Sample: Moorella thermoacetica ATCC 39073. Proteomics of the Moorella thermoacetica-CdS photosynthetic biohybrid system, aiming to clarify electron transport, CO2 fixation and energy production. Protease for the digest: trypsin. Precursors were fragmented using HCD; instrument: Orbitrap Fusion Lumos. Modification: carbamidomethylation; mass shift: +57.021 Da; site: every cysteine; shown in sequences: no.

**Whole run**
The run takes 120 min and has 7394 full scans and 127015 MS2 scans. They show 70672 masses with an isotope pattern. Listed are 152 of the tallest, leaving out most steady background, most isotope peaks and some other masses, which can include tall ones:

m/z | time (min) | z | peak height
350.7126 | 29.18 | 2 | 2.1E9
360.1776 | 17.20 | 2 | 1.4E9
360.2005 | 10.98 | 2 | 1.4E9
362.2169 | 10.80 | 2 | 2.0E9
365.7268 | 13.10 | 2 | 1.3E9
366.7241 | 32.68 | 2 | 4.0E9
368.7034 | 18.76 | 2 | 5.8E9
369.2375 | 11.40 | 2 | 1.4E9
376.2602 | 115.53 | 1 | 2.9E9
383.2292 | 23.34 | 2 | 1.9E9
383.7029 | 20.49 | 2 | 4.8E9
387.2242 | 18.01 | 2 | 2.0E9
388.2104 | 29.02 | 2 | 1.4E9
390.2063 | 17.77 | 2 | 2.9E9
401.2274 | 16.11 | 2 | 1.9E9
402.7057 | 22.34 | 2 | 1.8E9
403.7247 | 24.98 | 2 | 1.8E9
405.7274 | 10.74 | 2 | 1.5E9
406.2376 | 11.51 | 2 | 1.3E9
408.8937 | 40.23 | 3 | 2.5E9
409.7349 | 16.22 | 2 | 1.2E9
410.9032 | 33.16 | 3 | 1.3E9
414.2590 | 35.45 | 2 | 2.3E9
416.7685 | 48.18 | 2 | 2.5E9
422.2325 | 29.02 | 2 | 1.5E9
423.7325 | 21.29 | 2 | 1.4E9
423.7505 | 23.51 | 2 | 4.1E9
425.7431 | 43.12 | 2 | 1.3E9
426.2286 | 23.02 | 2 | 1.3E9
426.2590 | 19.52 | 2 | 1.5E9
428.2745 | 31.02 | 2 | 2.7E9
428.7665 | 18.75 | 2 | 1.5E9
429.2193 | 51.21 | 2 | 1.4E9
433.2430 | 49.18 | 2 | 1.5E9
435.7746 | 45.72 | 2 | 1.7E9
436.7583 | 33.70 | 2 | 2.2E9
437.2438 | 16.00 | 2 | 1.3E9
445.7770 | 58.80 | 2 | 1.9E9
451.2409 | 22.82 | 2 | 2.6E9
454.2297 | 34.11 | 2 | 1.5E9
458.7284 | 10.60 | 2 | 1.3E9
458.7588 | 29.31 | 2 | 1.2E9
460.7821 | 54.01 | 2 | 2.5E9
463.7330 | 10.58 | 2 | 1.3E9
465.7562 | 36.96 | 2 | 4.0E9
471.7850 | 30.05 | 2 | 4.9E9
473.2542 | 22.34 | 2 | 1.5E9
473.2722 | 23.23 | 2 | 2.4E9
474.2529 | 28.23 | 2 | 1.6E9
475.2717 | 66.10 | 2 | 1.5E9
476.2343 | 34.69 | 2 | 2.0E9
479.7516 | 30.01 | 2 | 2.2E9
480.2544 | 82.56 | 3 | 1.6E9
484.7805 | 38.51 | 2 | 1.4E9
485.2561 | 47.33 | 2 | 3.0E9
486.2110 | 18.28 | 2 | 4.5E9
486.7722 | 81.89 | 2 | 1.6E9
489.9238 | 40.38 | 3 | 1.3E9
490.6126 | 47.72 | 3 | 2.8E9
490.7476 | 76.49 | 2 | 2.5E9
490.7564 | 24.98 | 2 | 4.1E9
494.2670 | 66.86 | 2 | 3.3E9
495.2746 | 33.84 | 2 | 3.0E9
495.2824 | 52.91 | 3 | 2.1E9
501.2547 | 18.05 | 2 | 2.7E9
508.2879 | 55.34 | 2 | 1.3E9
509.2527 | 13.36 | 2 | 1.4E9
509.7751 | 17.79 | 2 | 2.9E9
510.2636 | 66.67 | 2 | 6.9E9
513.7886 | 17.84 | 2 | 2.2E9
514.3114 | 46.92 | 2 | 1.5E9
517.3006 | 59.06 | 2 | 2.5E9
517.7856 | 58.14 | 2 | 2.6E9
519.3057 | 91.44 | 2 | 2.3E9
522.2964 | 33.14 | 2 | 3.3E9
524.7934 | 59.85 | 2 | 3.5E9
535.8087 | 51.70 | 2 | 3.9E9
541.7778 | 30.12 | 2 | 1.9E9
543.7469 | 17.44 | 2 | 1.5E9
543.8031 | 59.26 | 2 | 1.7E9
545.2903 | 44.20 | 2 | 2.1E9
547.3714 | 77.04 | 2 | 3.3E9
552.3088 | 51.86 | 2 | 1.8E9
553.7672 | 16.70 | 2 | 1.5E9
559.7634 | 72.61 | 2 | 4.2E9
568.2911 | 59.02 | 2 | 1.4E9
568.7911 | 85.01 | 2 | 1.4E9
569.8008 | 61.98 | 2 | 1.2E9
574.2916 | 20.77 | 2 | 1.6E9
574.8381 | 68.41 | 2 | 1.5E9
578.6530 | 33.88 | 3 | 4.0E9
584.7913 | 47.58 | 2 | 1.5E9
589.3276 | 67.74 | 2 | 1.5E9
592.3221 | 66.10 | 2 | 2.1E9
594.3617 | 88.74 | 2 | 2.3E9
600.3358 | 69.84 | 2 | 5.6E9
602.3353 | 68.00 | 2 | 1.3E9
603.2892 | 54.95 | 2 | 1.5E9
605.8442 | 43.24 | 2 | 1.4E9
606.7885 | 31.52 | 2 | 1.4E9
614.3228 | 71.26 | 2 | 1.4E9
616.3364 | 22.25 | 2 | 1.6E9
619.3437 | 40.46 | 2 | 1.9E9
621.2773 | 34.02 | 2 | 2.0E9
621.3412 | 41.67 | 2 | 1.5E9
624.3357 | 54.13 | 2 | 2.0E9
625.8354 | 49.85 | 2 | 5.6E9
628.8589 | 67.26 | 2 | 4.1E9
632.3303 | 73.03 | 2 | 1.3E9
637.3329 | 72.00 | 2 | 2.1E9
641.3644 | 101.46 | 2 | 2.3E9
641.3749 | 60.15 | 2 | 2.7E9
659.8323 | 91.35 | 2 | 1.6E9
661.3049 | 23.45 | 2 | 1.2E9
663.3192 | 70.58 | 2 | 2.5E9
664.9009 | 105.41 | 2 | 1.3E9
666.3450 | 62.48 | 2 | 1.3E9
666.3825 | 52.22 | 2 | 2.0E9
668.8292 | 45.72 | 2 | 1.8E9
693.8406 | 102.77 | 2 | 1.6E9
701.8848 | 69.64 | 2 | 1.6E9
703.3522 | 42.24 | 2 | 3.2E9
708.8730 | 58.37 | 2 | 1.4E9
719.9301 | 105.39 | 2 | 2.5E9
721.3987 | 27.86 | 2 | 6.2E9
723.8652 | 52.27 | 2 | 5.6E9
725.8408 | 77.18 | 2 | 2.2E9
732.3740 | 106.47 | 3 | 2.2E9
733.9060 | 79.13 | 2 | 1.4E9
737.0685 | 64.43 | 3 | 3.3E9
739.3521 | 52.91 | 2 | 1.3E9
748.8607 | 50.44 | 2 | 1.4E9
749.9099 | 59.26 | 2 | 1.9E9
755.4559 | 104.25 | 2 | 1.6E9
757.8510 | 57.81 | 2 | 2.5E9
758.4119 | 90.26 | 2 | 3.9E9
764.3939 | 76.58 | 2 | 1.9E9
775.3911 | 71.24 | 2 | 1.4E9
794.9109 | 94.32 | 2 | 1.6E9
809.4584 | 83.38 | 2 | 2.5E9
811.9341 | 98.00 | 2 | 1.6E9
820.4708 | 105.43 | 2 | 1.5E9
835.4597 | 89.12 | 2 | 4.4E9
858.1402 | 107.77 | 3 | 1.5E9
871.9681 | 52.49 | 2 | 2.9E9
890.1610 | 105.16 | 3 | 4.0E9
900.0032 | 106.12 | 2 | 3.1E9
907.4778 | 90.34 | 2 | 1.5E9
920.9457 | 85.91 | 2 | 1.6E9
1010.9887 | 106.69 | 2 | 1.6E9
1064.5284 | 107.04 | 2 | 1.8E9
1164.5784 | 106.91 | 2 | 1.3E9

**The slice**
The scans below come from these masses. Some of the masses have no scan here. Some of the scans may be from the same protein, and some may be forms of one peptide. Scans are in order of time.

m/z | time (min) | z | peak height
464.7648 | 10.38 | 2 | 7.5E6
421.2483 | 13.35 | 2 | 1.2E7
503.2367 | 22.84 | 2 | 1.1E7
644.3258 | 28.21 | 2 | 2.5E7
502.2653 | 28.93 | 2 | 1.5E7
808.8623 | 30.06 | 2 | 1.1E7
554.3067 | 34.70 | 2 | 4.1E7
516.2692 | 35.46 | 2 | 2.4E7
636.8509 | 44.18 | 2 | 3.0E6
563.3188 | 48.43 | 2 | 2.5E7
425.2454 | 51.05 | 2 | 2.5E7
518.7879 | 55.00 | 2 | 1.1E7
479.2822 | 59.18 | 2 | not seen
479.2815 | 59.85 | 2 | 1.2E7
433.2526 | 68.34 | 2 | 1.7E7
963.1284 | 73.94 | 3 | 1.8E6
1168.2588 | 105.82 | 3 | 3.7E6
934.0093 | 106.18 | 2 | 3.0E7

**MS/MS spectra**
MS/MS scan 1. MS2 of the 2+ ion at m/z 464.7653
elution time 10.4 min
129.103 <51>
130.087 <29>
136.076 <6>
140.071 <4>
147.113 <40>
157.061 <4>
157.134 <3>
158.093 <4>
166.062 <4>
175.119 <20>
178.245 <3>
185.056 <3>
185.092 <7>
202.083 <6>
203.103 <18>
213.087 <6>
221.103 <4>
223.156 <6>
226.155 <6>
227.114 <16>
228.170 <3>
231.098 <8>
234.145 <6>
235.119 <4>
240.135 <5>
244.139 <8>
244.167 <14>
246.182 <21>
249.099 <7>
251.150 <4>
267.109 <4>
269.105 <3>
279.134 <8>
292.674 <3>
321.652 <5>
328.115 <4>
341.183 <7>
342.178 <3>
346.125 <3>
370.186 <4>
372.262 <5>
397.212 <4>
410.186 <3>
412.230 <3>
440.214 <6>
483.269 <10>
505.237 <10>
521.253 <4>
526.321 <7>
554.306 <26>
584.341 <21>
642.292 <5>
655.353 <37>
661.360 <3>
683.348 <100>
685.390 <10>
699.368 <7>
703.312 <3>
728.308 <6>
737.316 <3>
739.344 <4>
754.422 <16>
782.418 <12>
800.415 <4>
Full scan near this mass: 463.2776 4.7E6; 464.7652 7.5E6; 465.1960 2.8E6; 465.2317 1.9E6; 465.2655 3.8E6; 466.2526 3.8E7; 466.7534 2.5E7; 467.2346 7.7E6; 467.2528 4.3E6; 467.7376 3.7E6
Annotation: y1 +K 147.113 | y2 +V 246.182 | y7 685.390 | b2 +SR 244.139 | b4 +PA 412.230 | b5 +A 483.269 | b6 +A 554.306 | b7 +E 683.348 | b7 2+ 342.178 | b8 +V 782.418 | y1-H2O 129.103 | y1-NH3 130.087 | y2-H2O 228.170 | b2-NH3 227.114 | a7 655.353 | a8 754.422 | int. PAA 240.135 | int. PAAAE 440.214
Proposed peptides:
  SRPAAAEVK - 99%

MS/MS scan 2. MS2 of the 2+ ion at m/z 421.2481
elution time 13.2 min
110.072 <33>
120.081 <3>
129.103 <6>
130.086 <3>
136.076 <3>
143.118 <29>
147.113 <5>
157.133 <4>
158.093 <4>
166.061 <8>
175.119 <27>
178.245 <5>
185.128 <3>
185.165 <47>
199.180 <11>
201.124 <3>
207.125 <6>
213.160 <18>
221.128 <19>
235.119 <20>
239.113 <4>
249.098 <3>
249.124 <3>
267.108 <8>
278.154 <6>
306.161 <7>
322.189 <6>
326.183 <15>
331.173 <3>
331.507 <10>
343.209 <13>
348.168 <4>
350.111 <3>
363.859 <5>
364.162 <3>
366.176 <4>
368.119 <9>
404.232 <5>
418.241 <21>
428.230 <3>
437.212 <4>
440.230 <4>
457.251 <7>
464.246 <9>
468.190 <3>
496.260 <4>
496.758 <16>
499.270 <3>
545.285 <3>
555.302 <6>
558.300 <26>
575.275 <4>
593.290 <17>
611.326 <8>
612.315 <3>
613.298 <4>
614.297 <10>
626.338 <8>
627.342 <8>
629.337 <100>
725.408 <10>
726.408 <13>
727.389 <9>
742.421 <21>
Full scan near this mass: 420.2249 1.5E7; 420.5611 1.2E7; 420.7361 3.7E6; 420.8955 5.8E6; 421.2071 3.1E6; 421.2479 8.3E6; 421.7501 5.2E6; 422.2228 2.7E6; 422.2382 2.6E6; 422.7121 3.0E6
Annotation: y1 +R 175.119 | y3 +PA 343.209 | y4 +N 457.251 | y5 +T 558.300 | y6 +A 629.337 | y7 +L 742.421 | b2 +VL 213.160 | y1-NH3 158.093 | y3-NH3 326.183 | y4-NH3 440.230 | y6-H2O 611.326 | y6-NH3 612.315 | a2 185.165 | int. LA-CO 157.133 | int. LA 185.128
Proposed peptides:
  VLATNPAR - 99%

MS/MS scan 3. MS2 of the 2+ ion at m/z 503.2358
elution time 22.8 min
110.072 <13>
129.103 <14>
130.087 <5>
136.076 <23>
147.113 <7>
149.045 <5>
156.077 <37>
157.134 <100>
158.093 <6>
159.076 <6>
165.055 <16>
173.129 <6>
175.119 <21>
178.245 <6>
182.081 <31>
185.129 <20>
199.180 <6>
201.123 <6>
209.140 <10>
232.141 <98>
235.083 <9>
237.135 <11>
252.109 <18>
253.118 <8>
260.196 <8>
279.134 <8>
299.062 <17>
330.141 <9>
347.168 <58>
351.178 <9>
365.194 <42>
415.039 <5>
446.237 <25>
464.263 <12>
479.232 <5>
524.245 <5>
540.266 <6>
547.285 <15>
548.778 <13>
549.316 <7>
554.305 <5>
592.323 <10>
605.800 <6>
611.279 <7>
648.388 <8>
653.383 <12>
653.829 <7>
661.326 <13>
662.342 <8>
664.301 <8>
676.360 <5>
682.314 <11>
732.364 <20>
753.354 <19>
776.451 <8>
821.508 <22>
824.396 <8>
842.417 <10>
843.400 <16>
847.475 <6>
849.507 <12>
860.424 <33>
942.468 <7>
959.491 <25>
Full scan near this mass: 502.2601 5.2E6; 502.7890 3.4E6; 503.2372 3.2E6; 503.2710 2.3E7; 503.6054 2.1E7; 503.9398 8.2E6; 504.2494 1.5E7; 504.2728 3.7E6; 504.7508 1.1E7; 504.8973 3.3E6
Annotation: y1 +Y 182.081 | y2 +A 253.118 | y7 732.364 | b2 +AS 159.076 | b5 +DLH 524.245 | b6 +S 611.279 | b7 +A 682.314 | b8 +A 753.354 | b9 +A 824.396 | b7-H2O 664.301 | immonium H 110.072 | immonium Y 136.076
Proposed peptides:
  ASDLHSAAAY - 99%

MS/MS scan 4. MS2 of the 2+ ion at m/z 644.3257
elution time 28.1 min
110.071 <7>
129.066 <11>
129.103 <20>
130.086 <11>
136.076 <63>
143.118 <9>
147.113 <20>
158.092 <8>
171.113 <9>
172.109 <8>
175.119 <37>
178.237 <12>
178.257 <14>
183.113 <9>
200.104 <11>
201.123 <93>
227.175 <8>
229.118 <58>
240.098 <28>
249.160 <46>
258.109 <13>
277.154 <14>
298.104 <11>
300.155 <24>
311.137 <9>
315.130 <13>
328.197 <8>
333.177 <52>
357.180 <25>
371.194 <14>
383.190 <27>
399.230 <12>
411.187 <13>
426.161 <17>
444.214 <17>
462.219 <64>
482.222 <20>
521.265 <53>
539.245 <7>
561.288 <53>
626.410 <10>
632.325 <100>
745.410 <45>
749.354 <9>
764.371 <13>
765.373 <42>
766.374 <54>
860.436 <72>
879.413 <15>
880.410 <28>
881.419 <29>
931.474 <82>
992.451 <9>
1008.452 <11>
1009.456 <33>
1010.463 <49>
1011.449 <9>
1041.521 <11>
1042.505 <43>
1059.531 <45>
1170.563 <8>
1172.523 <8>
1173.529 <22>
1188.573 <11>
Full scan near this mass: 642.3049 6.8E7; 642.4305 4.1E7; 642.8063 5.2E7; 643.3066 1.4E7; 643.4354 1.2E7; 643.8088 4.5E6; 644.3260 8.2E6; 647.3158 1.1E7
Annotation: y1 +K 147.113 | y3 +GE 333.177 | y4 +E 462.219 | y5 +V 561.288 | y6 +A 632.325 | y7 +I 745.410 | y8 +D 860.436 | y9 +A 931.474 | y10 +Q 1059.531 | y11 +E 1188.573 | b2 +VE 229.118 | b3 +Q 357.180 | y1-H2O 129.103 | y1-NH3 130.086 | y10-H2O 1041.521 | y10-NH3 1042.505 | y10-H2O 2+ 521.265 | y11-H2O 1170.563 | b4-NH3 411.187 | a2 201.123 | int. AV-CO 143.118 | int. AV 171.113 | int. QA-CO 172.109 | int. QA 200.104 | int. EQ-H2O 240.098 | int. EQ 258.109 | int. ADI 300.155 | int. QAD 315.130 | int. ADIA 371.194
Proposed peptides:
  VEQADIAVEGEK - 99%

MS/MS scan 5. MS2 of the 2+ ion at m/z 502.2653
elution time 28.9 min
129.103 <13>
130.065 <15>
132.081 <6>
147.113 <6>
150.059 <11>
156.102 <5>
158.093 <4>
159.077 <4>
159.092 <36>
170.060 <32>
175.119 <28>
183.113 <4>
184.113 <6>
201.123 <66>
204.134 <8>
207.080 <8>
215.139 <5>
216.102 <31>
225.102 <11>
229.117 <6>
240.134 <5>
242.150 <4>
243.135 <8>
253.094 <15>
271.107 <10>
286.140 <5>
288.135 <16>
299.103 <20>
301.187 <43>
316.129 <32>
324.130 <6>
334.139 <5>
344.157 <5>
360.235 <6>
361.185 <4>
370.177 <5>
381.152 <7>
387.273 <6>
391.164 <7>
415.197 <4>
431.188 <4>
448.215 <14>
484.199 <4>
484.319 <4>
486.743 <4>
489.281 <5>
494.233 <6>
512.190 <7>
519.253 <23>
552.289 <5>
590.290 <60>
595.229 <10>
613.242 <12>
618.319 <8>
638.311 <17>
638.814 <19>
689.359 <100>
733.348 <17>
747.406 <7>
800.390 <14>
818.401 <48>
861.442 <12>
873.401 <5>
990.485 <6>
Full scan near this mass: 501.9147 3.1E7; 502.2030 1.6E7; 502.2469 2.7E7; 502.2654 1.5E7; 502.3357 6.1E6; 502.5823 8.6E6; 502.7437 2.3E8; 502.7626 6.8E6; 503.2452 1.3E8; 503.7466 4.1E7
Annotation: y1 +K 147.113 | y2 +G 204.134 | y3 +P 301.187 | y7 747.406 | b8 800.390 | y1-H2O 129.103
Proposed peptides:
  AGQGEFIPGK - 90%
Looks chimeric with: DIGDLEKDEEGKR, charge 3, m/z 501.91; its peaks: y1 175.119 | b2 229.117 | b3 286.140 | y3 360.235 | y4 489.281 | y5 618.319 | y6 733.348 | y7 861.442 | y8 990.485

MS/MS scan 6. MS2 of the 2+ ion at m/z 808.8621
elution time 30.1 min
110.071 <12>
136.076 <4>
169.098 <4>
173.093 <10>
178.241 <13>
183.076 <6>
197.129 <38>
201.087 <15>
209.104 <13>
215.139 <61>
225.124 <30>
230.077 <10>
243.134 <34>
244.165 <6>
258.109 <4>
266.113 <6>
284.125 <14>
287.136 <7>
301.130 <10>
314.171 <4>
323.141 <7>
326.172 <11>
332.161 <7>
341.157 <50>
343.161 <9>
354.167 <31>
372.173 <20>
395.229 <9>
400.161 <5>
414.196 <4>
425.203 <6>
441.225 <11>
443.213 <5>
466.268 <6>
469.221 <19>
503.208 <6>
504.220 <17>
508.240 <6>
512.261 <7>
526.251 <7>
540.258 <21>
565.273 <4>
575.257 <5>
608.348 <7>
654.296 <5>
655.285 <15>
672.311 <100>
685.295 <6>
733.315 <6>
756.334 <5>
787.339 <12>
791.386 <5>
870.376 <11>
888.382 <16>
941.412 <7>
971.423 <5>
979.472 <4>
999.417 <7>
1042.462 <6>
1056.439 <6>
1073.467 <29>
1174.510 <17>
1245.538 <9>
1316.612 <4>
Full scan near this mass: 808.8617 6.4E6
Annotation: y3 +HAN 341.157 | y4 +Y 504.220 | y5 +A 575.257 | y6 +P 672.311 | y7 +D 787.339 | y8 +T 888.382 | y10 +GQ 1073.467 | y11 +T 1174.510 | y12 +A 1245.538 | b2 +EL 243.134 | b3 +E 372.173 | b4 +A 443.213 | b10 1042.462 | y6-NH3 655.285 | y8-H2O 870.376 | y9-NH3 999.417 | y10-NH3 1056.439 | b2-H2O 225.124 | b3-H2O 354.167 | b4-H2O 425.203 | b5-H2O 526.251 | a2 215.139 | int. PA 169.098 | int. AT 173.093 | int. EA-H2O 183.076 | int. EA 201.087 | int. HA 209.104 | int. DPA 284.125 | int. TGQ 287.136 | int. YH 301.130 | int. LEA 314.171 | int. PAY 332.161 | int. PAYH 469.221 | int. PAYHA 540.258 | immonium H 110.071 | immonium Y 136.076
Proposed peptides:
  ELEATGQTDPAYHAN - 99%

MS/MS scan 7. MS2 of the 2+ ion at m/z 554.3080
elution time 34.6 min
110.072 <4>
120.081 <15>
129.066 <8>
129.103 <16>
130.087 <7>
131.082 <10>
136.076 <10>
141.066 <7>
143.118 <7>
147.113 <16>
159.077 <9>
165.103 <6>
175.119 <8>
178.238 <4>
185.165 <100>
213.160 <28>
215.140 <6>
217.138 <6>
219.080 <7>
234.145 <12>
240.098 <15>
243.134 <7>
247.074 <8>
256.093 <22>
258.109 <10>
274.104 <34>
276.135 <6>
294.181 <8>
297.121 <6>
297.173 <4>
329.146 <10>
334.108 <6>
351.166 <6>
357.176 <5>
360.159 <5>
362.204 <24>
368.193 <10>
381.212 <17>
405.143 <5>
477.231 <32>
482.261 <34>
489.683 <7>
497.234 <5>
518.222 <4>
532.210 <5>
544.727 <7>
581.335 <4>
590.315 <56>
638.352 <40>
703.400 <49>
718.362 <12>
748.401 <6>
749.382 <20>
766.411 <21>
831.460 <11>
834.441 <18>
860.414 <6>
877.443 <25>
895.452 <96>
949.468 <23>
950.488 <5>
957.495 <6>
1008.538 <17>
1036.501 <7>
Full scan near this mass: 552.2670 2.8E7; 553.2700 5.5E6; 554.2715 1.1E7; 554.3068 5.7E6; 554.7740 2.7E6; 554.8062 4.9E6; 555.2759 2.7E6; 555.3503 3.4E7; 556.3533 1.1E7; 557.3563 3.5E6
Annotation: y1 +K 147.113 | y2 +F 294.181 | y3 +S 381.212 | y4 +T 482.261 | y5 +V 581.335 | y6 +G 638.352 | y7 +Q 766.411 | y8 +E 895.452 | y9 +I 1008.538 | b2 +VI 213.160 | y1-H2O 129.103 | y1-NH3 130.087 | y7-H2O 748.401 | y7-NH3 749.382 | y8-H2O 877.443 | a2 185.165 | int. IE-CO 215.140 | int. EQ-H2O 240.098 | int. IE 243.134 | int. EQ 258.109 | immonium F 120.081
Proposed peptides:
  VIEQGVTSFK - 99%

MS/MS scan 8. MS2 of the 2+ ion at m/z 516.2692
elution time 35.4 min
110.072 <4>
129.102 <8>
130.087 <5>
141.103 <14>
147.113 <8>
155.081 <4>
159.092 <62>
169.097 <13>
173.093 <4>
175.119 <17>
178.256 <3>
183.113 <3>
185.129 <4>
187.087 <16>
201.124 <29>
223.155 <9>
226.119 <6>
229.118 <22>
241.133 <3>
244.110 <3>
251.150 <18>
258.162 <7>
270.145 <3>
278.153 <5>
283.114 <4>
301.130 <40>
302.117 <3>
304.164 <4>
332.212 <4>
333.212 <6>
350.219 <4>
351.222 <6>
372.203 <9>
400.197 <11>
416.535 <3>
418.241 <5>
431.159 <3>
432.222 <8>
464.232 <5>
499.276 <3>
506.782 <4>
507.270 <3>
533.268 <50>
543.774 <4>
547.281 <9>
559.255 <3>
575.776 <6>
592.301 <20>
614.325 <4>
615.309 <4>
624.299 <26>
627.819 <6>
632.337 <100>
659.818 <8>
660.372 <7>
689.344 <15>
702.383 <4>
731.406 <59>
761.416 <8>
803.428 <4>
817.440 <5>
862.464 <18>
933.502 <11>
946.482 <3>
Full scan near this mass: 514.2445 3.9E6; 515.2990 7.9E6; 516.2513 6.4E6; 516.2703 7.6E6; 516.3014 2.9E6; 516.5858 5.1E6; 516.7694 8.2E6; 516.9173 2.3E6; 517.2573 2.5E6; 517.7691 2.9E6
Annotation: y1 +R 175.119 | y2 +E 304.164 | y3 +Q 432.222 | y4 +T 533.268 | y5 +V 632.337 | y6 +V 731.406 | b3 +GGW 301.130 | b4 +V 400.197 | y5-H2O 614.325 | y5-NH3 615.309 | a4 372.203 | int. VT-H2O 183.113 | int. VT 201.124 | int. GW 244.110 | immonium W 159.092
Proposed peptides:
  GGWVVTQER - 95%
Looks chimeric with: VEAPGM[+15.9949]EKPQWMK, charge 3, m/z 516.25; its peaks: y1 147.113 | b2 229.118 | y2 278.153 | y3 464.232 | y5 689.344 | y6 817.440 | y7 946.482

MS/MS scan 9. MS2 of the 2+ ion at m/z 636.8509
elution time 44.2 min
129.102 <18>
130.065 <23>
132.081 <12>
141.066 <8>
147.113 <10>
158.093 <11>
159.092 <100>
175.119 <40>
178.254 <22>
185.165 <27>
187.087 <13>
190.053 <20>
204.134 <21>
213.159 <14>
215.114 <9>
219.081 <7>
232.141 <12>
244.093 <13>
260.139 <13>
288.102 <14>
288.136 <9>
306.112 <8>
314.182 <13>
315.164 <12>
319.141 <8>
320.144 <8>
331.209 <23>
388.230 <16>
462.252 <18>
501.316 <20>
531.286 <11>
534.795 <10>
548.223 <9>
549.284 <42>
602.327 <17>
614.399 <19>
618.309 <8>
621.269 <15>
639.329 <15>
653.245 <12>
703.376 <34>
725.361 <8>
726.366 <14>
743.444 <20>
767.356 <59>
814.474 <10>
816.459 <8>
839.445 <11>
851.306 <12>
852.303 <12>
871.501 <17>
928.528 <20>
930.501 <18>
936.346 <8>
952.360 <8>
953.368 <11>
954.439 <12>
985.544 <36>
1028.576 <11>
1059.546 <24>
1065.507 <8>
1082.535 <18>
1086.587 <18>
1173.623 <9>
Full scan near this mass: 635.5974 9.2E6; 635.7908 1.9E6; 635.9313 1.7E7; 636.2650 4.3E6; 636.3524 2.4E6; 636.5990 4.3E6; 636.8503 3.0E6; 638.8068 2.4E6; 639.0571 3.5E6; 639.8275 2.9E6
Annotation: y1 +R 175.119 | y4 +AAA 388.230 | y5 +I 501.316 | y6 +L 614.399 | y7 +E 743.444 | y8 +A 814.474 | y9 +G 871.501 | y10 +G 928.528 | y11 +G 985.544 | y12 +T 1086.587 | y13 +S 1173.623 | y1-NH3 158.093 | y12-H2O 2+ 534.795
Proposed peptides:
  VSTGGGAELIAAAR - 99%

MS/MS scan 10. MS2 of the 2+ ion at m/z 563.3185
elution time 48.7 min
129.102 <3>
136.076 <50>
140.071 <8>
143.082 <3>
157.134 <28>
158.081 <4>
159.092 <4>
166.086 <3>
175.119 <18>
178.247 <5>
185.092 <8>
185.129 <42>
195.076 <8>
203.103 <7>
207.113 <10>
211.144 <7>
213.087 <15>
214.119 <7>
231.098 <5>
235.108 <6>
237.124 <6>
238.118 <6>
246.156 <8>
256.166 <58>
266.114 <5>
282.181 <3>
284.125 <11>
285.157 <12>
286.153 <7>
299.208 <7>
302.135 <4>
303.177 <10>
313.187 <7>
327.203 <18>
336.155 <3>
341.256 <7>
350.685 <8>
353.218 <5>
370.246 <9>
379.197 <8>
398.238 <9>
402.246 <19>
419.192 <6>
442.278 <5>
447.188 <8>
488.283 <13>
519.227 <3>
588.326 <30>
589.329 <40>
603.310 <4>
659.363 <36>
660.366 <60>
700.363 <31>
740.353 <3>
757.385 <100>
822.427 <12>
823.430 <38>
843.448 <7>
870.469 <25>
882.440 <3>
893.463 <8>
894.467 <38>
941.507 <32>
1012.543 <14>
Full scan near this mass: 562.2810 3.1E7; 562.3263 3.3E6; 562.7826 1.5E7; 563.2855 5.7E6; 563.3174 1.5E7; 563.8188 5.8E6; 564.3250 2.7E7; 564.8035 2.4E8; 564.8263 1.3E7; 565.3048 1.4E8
Annotation: y1 +R 175.119 | y2 +A 246.156 | y4 +LE 488.283 | y5 +D 603.310 | y6 +P 700.363 | y6 2+ 350.685 | y7 +G 757.385 | y7 2+ 379.197 | y8 +I 870.469 | y9 +A 941.507 | y10 +A 1012.543 | b2 +IA 185.129 | b3 +A 256.166 | y7-NH3 740.353 | a2 157.134 | int. AAIG 313.187
Proposed peptides:
  IAAIGPDLEAR - 99%
Looks chimeric with: ETAYAWVQR, charge 2, m/z 562.28; its peaks: b2 231.098 | b3 302.135 | y2 303.177 | y3 402.246 | y4 588.326 | y5 659.363 | y6 822.427 | y7 893.463

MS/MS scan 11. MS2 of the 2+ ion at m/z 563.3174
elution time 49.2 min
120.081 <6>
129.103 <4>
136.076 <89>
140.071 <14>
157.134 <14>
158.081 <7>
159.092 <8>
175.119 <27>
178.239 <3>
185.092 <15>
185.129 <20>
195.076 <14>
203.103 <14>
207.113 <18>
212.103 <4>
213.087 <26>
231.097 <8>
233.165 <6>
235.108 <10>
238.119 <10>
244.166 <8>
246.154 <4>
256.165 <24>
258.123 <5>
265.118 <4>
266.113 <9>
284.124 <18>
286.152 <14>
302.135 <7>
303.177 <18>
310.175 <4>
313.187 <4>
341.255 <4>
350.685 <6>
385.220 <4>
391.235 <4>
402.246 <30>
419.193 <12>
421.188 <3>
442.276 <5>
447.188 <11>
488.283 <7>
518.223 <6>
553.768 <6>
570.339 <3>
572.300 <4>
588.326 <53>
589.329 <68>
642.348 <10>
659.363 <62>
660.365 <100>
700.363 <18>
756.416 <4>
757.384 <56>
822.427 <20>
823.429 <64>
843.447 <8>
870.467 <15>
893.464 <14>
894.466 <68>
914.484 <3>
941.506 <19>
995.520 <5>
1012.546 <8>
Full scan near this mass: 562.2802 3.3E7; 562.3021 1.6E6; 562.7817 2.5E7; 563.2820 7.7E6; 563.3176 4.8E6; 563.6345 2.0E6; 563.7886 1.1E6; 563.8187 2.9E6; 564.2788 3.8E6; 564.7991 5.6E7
Same precursor as scan 10 and at about the same time. The peaks in common include scan 10's y2, y4, y6, y6 2+, y7, y8, y9 and y10.
Annotation: y1 +R 175.119 | y2 +A 246.154 | y4 +LE 488.283 | y6 +PD 700.363 | y6 2+ 350.685 | y7 +G 757.384 | y8 +I 870.467 | y9 +A 941.506 | y10 +A 1012.546 | b2 +IA 185.129 | b3 +A 256.165 | y10-NH3 995.520 | a2 157.134
Proposed peptides:
  IAAIGPDLEAR - 99%
Looks chimeric with: ETAYAWVQR, charge 2, m/z 562.28; its peaks: b2 231.097 | b3 302.135 | y2 303.177 | y3 402.246 | y4 588.326 | y5 659.363 | y6 822.427 | y7 893.464

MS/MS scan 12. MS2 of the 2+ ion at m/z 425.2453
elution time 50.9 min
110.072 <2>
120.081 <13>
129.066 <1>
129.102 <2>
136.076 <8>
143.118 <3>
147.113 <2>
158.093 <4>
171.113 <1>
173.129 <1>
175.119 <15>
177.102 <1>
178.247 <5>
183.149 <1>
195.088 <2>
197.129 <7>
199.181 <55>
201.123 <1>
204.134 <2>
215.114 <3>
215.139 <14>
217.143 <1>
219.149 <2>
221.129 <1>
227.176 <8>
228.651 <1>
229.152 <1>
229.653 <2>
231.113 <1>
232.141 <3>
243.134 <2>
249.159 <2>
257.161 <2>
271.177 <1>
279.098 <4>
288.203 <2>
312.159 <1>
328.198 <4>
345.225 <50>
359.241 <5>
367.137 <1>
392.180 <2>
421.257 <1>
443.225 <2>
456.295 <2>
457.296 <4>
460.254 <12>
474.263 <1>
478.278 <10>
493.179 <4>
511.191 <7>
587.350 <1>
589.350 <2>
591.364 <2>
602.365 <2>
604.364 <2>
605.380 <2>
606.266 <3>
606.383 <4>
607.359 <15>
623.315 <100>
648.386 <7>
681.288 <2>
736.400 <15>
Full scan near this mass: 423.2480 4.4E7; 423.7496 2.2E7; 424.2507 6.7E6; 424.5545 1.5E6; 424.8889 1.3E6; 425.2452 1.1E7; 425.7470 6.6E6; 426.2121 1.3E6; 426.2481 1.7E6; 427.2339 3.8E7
Annotation: y1 +R 175.119 | y2 +G 232.141 | y3 +L 345.225 | y4 +D 460.254 | y5 +Y 623.315 | y5 2+ 312.159 | y6 +I 736.400 | b2 +LI 227.176 | y1-NH3 158.093 | y2-NH3 215.114 | y3-NH3 328.198 | y4-NH3 443.225 | a2 199.181 | int. LG-CO 143.118 | int. LG 171.113 | int. YD 279.098 | int. IYD 392.180 | immonium Y 136.076
Proposed peptides:
  LIYDLGR - 95%

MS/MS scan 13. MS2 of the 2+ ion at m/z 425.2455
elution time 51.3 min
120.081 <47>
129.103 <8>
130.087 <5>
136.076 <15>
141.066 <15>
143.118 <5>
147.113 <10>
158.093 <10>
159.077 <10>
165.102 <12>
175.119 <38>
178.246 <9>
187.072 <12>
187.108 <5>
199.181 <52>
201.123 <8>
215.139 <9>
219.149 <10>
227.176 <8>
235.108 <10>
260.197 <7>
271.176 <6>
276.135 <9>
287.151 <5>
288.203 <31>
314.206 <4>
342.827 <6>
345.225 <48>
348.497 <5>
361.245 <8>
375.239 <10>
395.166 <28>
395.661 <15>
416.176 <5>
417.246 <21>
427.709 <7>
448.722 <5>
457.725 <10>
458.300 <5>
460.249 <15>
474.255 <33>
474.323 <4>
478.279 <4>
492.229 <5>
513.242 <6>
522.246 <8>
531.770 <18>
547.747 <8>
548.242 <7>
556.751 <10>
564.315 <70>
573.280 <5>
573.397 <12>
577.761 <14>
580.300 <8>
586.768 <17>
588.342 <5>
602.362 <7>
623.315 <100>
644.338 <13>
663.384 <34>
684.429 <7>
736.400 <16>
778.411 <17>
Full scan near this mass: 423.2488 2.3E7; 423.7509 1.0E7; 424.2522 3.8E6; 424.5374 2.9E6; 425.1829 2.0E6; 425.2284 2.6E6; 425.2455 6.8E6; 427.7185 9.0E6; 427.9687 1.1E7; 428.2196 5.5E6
Same precursor as scan 12 and at about the same time. Shared peaks include that scan's b2, y1, y3, y4, y5 and y6.
Annotation: y1 +R 175.119 | y3 +LG 345.225 | y4 +D 460.249 | y5 +Y 623.315 | y6 +I 736.400 | b2 +LI 227.176 | y1-NH3 158.093 | a2 199.181 | immonium Y 136.076
Proposed peptides:
  LIYDLGR - 80%
  another sequence or form - 20%

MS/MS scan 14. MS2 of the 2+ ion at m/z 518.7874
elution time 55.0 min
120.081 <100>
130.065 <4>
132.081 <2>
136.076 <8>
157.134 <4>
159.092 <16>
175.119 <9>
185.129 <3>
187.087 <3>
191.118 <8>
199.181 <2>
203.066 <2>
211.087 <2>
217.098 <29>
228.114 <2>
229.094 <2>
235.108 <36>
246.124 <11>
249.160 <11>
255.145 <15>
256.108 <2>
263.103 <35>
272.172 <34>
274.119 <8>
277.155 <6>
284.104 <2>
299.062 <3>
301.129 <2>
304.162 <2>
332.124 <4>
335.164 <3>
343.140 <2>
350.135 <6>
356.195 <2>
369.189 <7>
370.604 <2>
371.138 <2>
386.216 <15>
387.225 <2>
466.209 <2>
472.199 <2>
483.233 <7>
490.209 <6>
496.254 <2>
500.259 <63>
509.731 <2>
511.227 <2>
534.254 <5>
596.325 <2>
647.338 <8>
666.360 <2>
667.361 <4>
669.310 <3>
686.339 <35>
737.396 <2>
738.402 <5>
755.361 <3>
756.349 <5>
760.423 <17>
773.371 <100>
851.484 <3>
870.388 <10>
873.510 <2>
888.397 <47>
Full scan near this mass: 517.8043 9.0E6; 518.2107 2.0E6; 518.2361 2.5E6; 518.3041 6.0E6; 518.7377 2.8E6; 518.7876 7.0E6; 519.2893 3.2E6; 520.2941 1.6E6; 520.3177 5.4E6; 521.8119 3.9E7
Annotation: y1 +R 175.119 | y2 +E 304.162 | y4 +TE 534.254 | y5 +L 647.338 | y6 +L 760.423 | y7 +L 873.510 | b2 +YL 277.155 | a2 249.160 | immonium Y 136.076
Proposed peptides:
  YLLLTEER - 85%
  another sequence or form - 15%

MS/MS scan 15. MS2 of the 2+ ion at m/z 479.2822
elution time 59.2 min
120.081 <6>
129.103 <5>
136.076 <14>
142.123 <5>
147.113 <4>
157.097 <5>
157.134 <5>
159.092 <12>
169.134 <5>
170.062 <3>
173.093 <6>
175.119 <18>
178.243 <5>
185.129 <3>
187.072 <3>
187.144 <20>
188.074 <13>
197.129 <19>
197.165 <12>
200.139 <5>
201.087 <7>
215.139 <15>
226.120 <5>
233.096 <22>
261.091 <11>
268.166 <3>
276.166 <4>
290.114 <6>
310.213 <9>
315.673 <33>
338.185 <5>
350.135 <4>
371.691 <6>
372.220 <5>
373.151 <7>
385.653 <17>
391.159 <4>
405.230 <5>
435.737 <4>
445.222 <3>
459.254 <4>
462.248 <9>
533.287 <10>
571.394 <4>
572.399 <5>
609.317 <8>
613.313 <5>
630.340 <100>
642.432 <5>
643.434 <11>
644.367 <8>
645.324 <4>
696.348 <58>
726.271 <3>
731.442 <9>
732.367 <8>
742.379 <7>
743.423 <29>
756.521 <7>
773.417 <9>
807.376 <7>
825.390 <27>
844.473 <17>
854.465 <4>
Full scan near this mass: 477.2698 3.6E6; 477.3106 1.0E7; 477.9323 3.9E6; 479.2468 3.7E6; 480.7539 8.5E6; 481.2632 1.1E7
Annotation: y1 +R 175.119 | y3 +MV 405.230 | y4 +Q 533.287 | y5 +P 630.340 | y5 2+ 315.673 | y6 +L 743.423 | y7 +T 844.473 | b2 +LT 215.139 | y5-NH3 613.313 | b2-H2O 197.129 | b3-H2O 310.213 | a2 187.144 | int. PQ 226.120
Proposed peptides:
  LTLPQMVR - 99%
Looks chimeric with: MESFWTR, charge 2, m/z 478.72; its peaks: b2 261.091 | y2 276.166 | y3 462.248 | y4 609.317 | y5 696.348 | y6 825.390

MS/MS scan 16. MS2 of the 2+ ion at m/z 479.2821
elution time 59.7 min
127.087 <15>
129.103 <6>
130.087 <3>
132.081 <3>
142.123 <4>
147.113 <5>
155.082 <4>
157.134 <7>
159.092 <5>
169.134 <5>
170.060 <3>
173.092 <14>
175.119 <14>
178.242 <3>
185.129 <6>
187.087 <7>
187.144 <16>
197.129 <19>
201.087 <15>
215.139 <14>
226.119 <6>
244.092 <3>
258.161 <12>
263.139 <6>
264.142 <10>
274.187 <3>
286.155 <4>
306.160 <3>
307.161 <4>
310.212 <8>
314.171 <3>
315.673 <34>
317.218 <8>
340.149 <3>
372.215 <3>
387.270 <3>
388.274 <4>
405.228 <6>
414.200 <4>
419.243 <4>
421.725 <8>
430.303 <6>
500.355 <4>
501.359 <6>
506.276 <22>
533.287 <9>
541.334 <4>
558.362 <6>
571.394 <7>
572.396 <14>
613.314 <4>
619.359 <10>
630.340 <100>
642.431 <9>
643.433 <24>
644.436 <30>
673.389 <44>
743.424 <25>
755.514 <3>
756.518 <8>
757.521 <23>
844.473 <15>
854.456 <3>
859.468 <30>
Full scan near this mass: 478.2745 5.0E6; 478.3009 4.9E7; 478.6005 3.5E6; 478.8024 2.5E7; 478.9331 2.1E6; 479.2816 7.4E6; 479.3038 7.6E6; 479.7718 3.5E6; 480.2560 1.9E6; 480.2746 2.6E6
Same precursor as scan 15. Shared peaks include scan 15's b2, y1, y3, y4, y5, y5 2+, y6 and y7.
Annotation: y1 +R 175.119 | y2 +V 274.187 | y3 +M 405.228 | y4 +Q 533.287 | y5 +P 630.340 | y5 2+ 315.673 | y6 +L 743.424 | y6 2+ 372.215 | y7 +T 844.473 | b2 +LT 215.139 | y5-NH3 613.314 | y5-NH3 2+ 307.161 | b2-H2O 197.129 | b3-H2O 310.212 | a2 187.144
Proposed peptides:
  LTLPQMVR - 99%
Looks chimeric with: AEIAAILVR, charge 2, m/z 478.30; its peaks: b2 201.087 | b3 314.171 | y3 387.270 | y4 500.355 | y5 571.394 | y6 642.431 | y7 755.514

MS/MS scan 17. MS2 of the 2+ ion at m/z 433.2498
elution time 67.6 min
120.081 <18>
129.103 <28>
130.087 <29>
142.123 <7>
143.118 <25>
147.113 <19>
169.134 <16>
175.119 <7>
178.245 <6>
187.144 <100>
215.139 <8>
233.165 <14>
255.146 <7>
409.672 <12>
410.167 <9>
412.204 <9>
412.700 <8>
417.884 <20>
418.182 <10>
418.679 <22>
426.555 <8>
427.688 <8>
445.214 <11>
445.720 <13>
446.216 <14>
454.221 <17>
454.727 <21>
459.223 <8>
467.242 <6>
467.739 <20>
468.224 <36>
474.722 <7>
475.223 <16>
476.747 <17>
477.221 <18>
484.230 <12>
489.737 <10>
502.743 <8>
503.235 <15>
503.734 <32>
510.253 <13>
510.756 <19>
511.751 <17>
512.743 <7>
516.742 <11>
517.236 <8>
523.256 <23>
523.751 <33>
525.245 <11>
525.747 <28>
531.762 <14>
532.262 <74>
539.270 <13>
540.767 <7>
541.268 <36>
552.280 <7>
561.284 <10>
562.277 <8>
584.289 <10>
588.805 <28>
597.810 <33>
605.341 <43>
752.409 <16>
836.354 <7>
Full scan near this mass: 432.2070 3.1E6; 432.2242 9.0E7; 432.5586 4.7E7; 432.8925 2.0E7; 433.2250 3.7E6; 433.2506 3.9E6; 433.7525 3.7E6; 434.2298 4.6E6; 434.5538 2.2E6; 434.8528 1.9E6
Annotation: y1 +R 175.119 | y5 605.341 | y6 +F 752.409 | y2-NH3 255.146 | a2 233.165 | immonium F 120.081
Proposed peptides:
  LFGLYPR - 90%

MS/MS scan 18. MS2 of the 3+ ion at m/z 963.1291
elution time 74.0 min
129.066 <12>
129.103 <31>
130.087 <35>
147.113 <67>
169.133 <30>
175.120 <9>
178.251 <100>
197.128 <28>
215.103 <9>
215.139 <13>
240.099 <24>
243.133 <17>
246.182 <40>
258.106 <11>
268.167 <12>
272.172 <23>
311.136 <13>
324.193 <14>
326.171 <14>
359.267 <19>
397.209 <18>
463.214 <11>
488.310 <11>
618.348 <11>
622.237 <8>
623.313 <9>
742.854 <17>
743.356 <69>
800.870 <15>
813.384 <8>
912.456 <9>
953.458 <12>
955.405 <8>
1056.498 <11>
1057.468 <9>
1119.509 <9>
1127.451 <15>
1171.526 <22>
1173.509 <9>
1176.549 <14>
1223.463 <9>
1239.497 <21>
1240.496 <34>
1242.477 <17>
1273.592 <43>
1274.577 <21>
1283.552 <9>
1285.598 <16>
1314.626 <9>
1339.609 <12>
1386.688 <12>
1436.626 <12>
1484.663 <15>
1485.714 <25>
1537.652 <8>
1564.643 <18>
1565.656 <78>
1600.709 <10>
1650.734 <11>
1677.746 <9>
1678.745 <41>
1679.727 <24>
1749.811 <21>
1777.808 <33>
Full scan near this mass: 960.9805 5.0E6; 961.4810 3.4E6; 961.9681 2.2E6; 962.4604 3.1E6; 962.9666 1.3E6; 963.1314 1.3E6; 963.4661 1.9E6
Annotation: y1 +K 147.113 | y6 618.348 | y10 1119.509 | y11 +G 1176.549 | y12 +P 1273.592 | y13 +L 1386.688 | y14 +V 1485.714 | y24 2+ 1314.626 | b2 +EQ 258.106 | b10 1173.509 | y1-H2O 129.103 | y1-NH3 130.087 | b2-H2O 240.099 | b3-H2O 311.136 | b11-H2O 1283.552 | b16-NH3 1749.811 | int. LPG 268.167
Proposed peptides:
  EQACVDYGLHQVVLPGQEEDTGELAK at M+2 - 90%

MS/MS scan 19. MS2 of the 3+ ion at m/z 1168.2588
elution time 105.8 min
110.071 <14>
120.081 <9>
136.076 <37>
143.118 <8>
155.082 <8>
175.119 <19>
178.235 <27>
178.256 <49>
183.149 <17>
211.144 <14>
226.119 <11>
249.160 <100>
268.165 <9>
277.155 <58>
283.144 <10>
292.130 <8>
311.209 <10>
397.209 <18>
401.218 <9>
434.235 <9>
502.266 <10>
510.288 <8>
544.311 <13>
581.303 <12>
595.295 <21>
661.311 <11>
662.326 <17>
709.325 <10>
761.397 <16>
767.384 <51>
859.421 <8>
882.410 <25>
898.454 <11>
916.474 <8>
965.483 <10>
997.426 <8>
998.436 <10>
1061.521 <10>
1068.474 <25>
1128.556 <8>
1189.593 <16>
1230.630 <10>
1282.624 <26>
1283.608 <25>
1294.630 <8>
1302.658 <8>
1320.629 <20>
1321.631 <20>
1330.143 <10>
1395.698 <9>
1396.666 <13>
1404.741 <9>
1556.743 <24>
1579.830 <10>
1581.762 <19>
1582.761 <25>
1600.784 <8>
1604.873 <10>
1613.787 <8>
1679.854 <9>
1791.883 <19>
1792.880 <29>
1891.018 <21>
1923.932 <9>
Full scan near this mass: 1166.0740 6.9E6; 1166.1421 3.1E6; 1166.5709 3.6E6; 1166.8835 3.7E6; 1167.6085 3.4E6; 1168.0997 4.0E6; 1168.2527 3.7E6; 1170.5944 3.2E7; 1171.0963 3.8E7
Annotation: y1 +R 175.119 | y4 +TGT 434.235 | y5 +F 581.303 | y6 +W 767.384 | y7 +D 882.410 | y8 +D 997.426 | y9 +A 1068.474 | y11 +LT 1282.624 | y12 +L 1395.698 | y14 +GE 1581.762 | y16 +PI 1791.883 | y22 2+ 1294.630 | y23 2+ +A 1330.143 | y28 2+ 1556.743 | b2 +YI 277.155 | b5 +LPG 544.311 | b29 2+ 1613.787 | y23-NH3 2+ 1321.631 | a2 249.160 | int. PG 155.082 | int. LP-CO 183.149 | int. LP 211.144 | int. PGA 226.119 | int. LPG 268.165 | int. PIGE 397.209 | immonium H 110.071 | immonium F 120.081 | immonium Y 136.076 | y8 M+1 998.436 | y14 M+1 1582.761 | y16 M+1 1792.880
Proposed peptides:
  YILPGAIDAHVHYQ[+0.9840]MPIGELLTADDWFTGTR at M+1 - 80%
  YILPGAIDAHVHYQMPIGELLTADDWFTGTR at M+2 - 10%
Either deamidation, or the instrument picked a heavier isotope.

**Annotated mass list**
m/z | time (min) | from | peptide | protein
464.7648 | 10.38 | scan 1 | SRPAAAEVK | Dihydropyrimidinase (Q2RGZ6)
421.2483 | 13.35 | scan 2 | VLATNPAR | Dihydropyrimidinase (Q2RGZ6)
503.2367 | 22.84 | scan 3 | ASDLHSAAAY | Dihydropyrimidinase (Q2RGZ6)
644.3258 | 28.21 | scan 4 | VEQADIAVEGEK | Dihydropyrimidinase (Q2RGZ6)
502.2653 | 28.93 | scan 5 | AGQGEFIPGK | Dihydropyrimidinase (Q2RGZ6)
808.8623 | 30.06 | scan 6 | ELEATGQTDPAYHAN | Dihydropyrimidinase (Q2RGZ6)
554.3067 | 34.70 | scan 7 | VIEQGVTSFK | Dihydropyrimidinase (Q2RGZ6)
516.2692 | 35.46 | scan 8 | GGWVVTQER | Dihydropyrimidinase (Q2RGZ6)
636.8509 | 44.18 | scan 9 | VSTGGGAELIAAAR | Dihydropyrimidinase (Q2RGZ6)
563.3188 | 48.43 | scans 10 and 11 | IAAIGPDLEAR | Dihydropyrimidinase (Q2RGZ6)
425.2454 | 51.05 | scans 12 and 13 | LIYDLGR | Dihydropyrimidinase (Q2RGZ6)
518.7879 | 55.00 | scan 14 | YLLLTEER | Dihydropyrimidinase (Q2RGZ6)
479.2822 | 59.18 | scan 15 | LTLPQMVR | Dihydropyrimidinase (Q2RGZ6)
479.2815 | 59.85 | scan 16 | LTLPQMVR | Dihydropyrimidinase (Q2RGZ6)
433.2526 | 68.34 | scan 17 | LFGLYPR | Dihydropyrimidinase (Q2RGZ6)
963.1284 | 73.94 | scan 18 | EQACVDYGLHQVVLPGQEEDTGELAK at M+2 | Dihydropyrimidinase (Q2RGZ6)
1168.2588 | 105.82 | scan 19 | YILPGAIDAHVHYQ[+0.9840]MPIGELLTADDWFTGTR at M+1 (uncertain) | Dihydropyrimidinase (Q2RGZ6)
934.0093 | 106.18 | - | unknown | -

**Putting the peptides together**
- Scans 1, 2, 3, 4, 5, 6, 7, 8, 9, 10, 11, 12, 14, 15, 16, 17, 18 and 19: 16 peptides of Dihydropyrimidinase (Moth_1997, Q2RGZ6). These scans cover residues 7-38, 49-79, 115-150, 194-217, 238-251, 265-272, 353-375, 400-409, 430-436 and 441-450 of its 454 residues. Scan 13 may belong here too.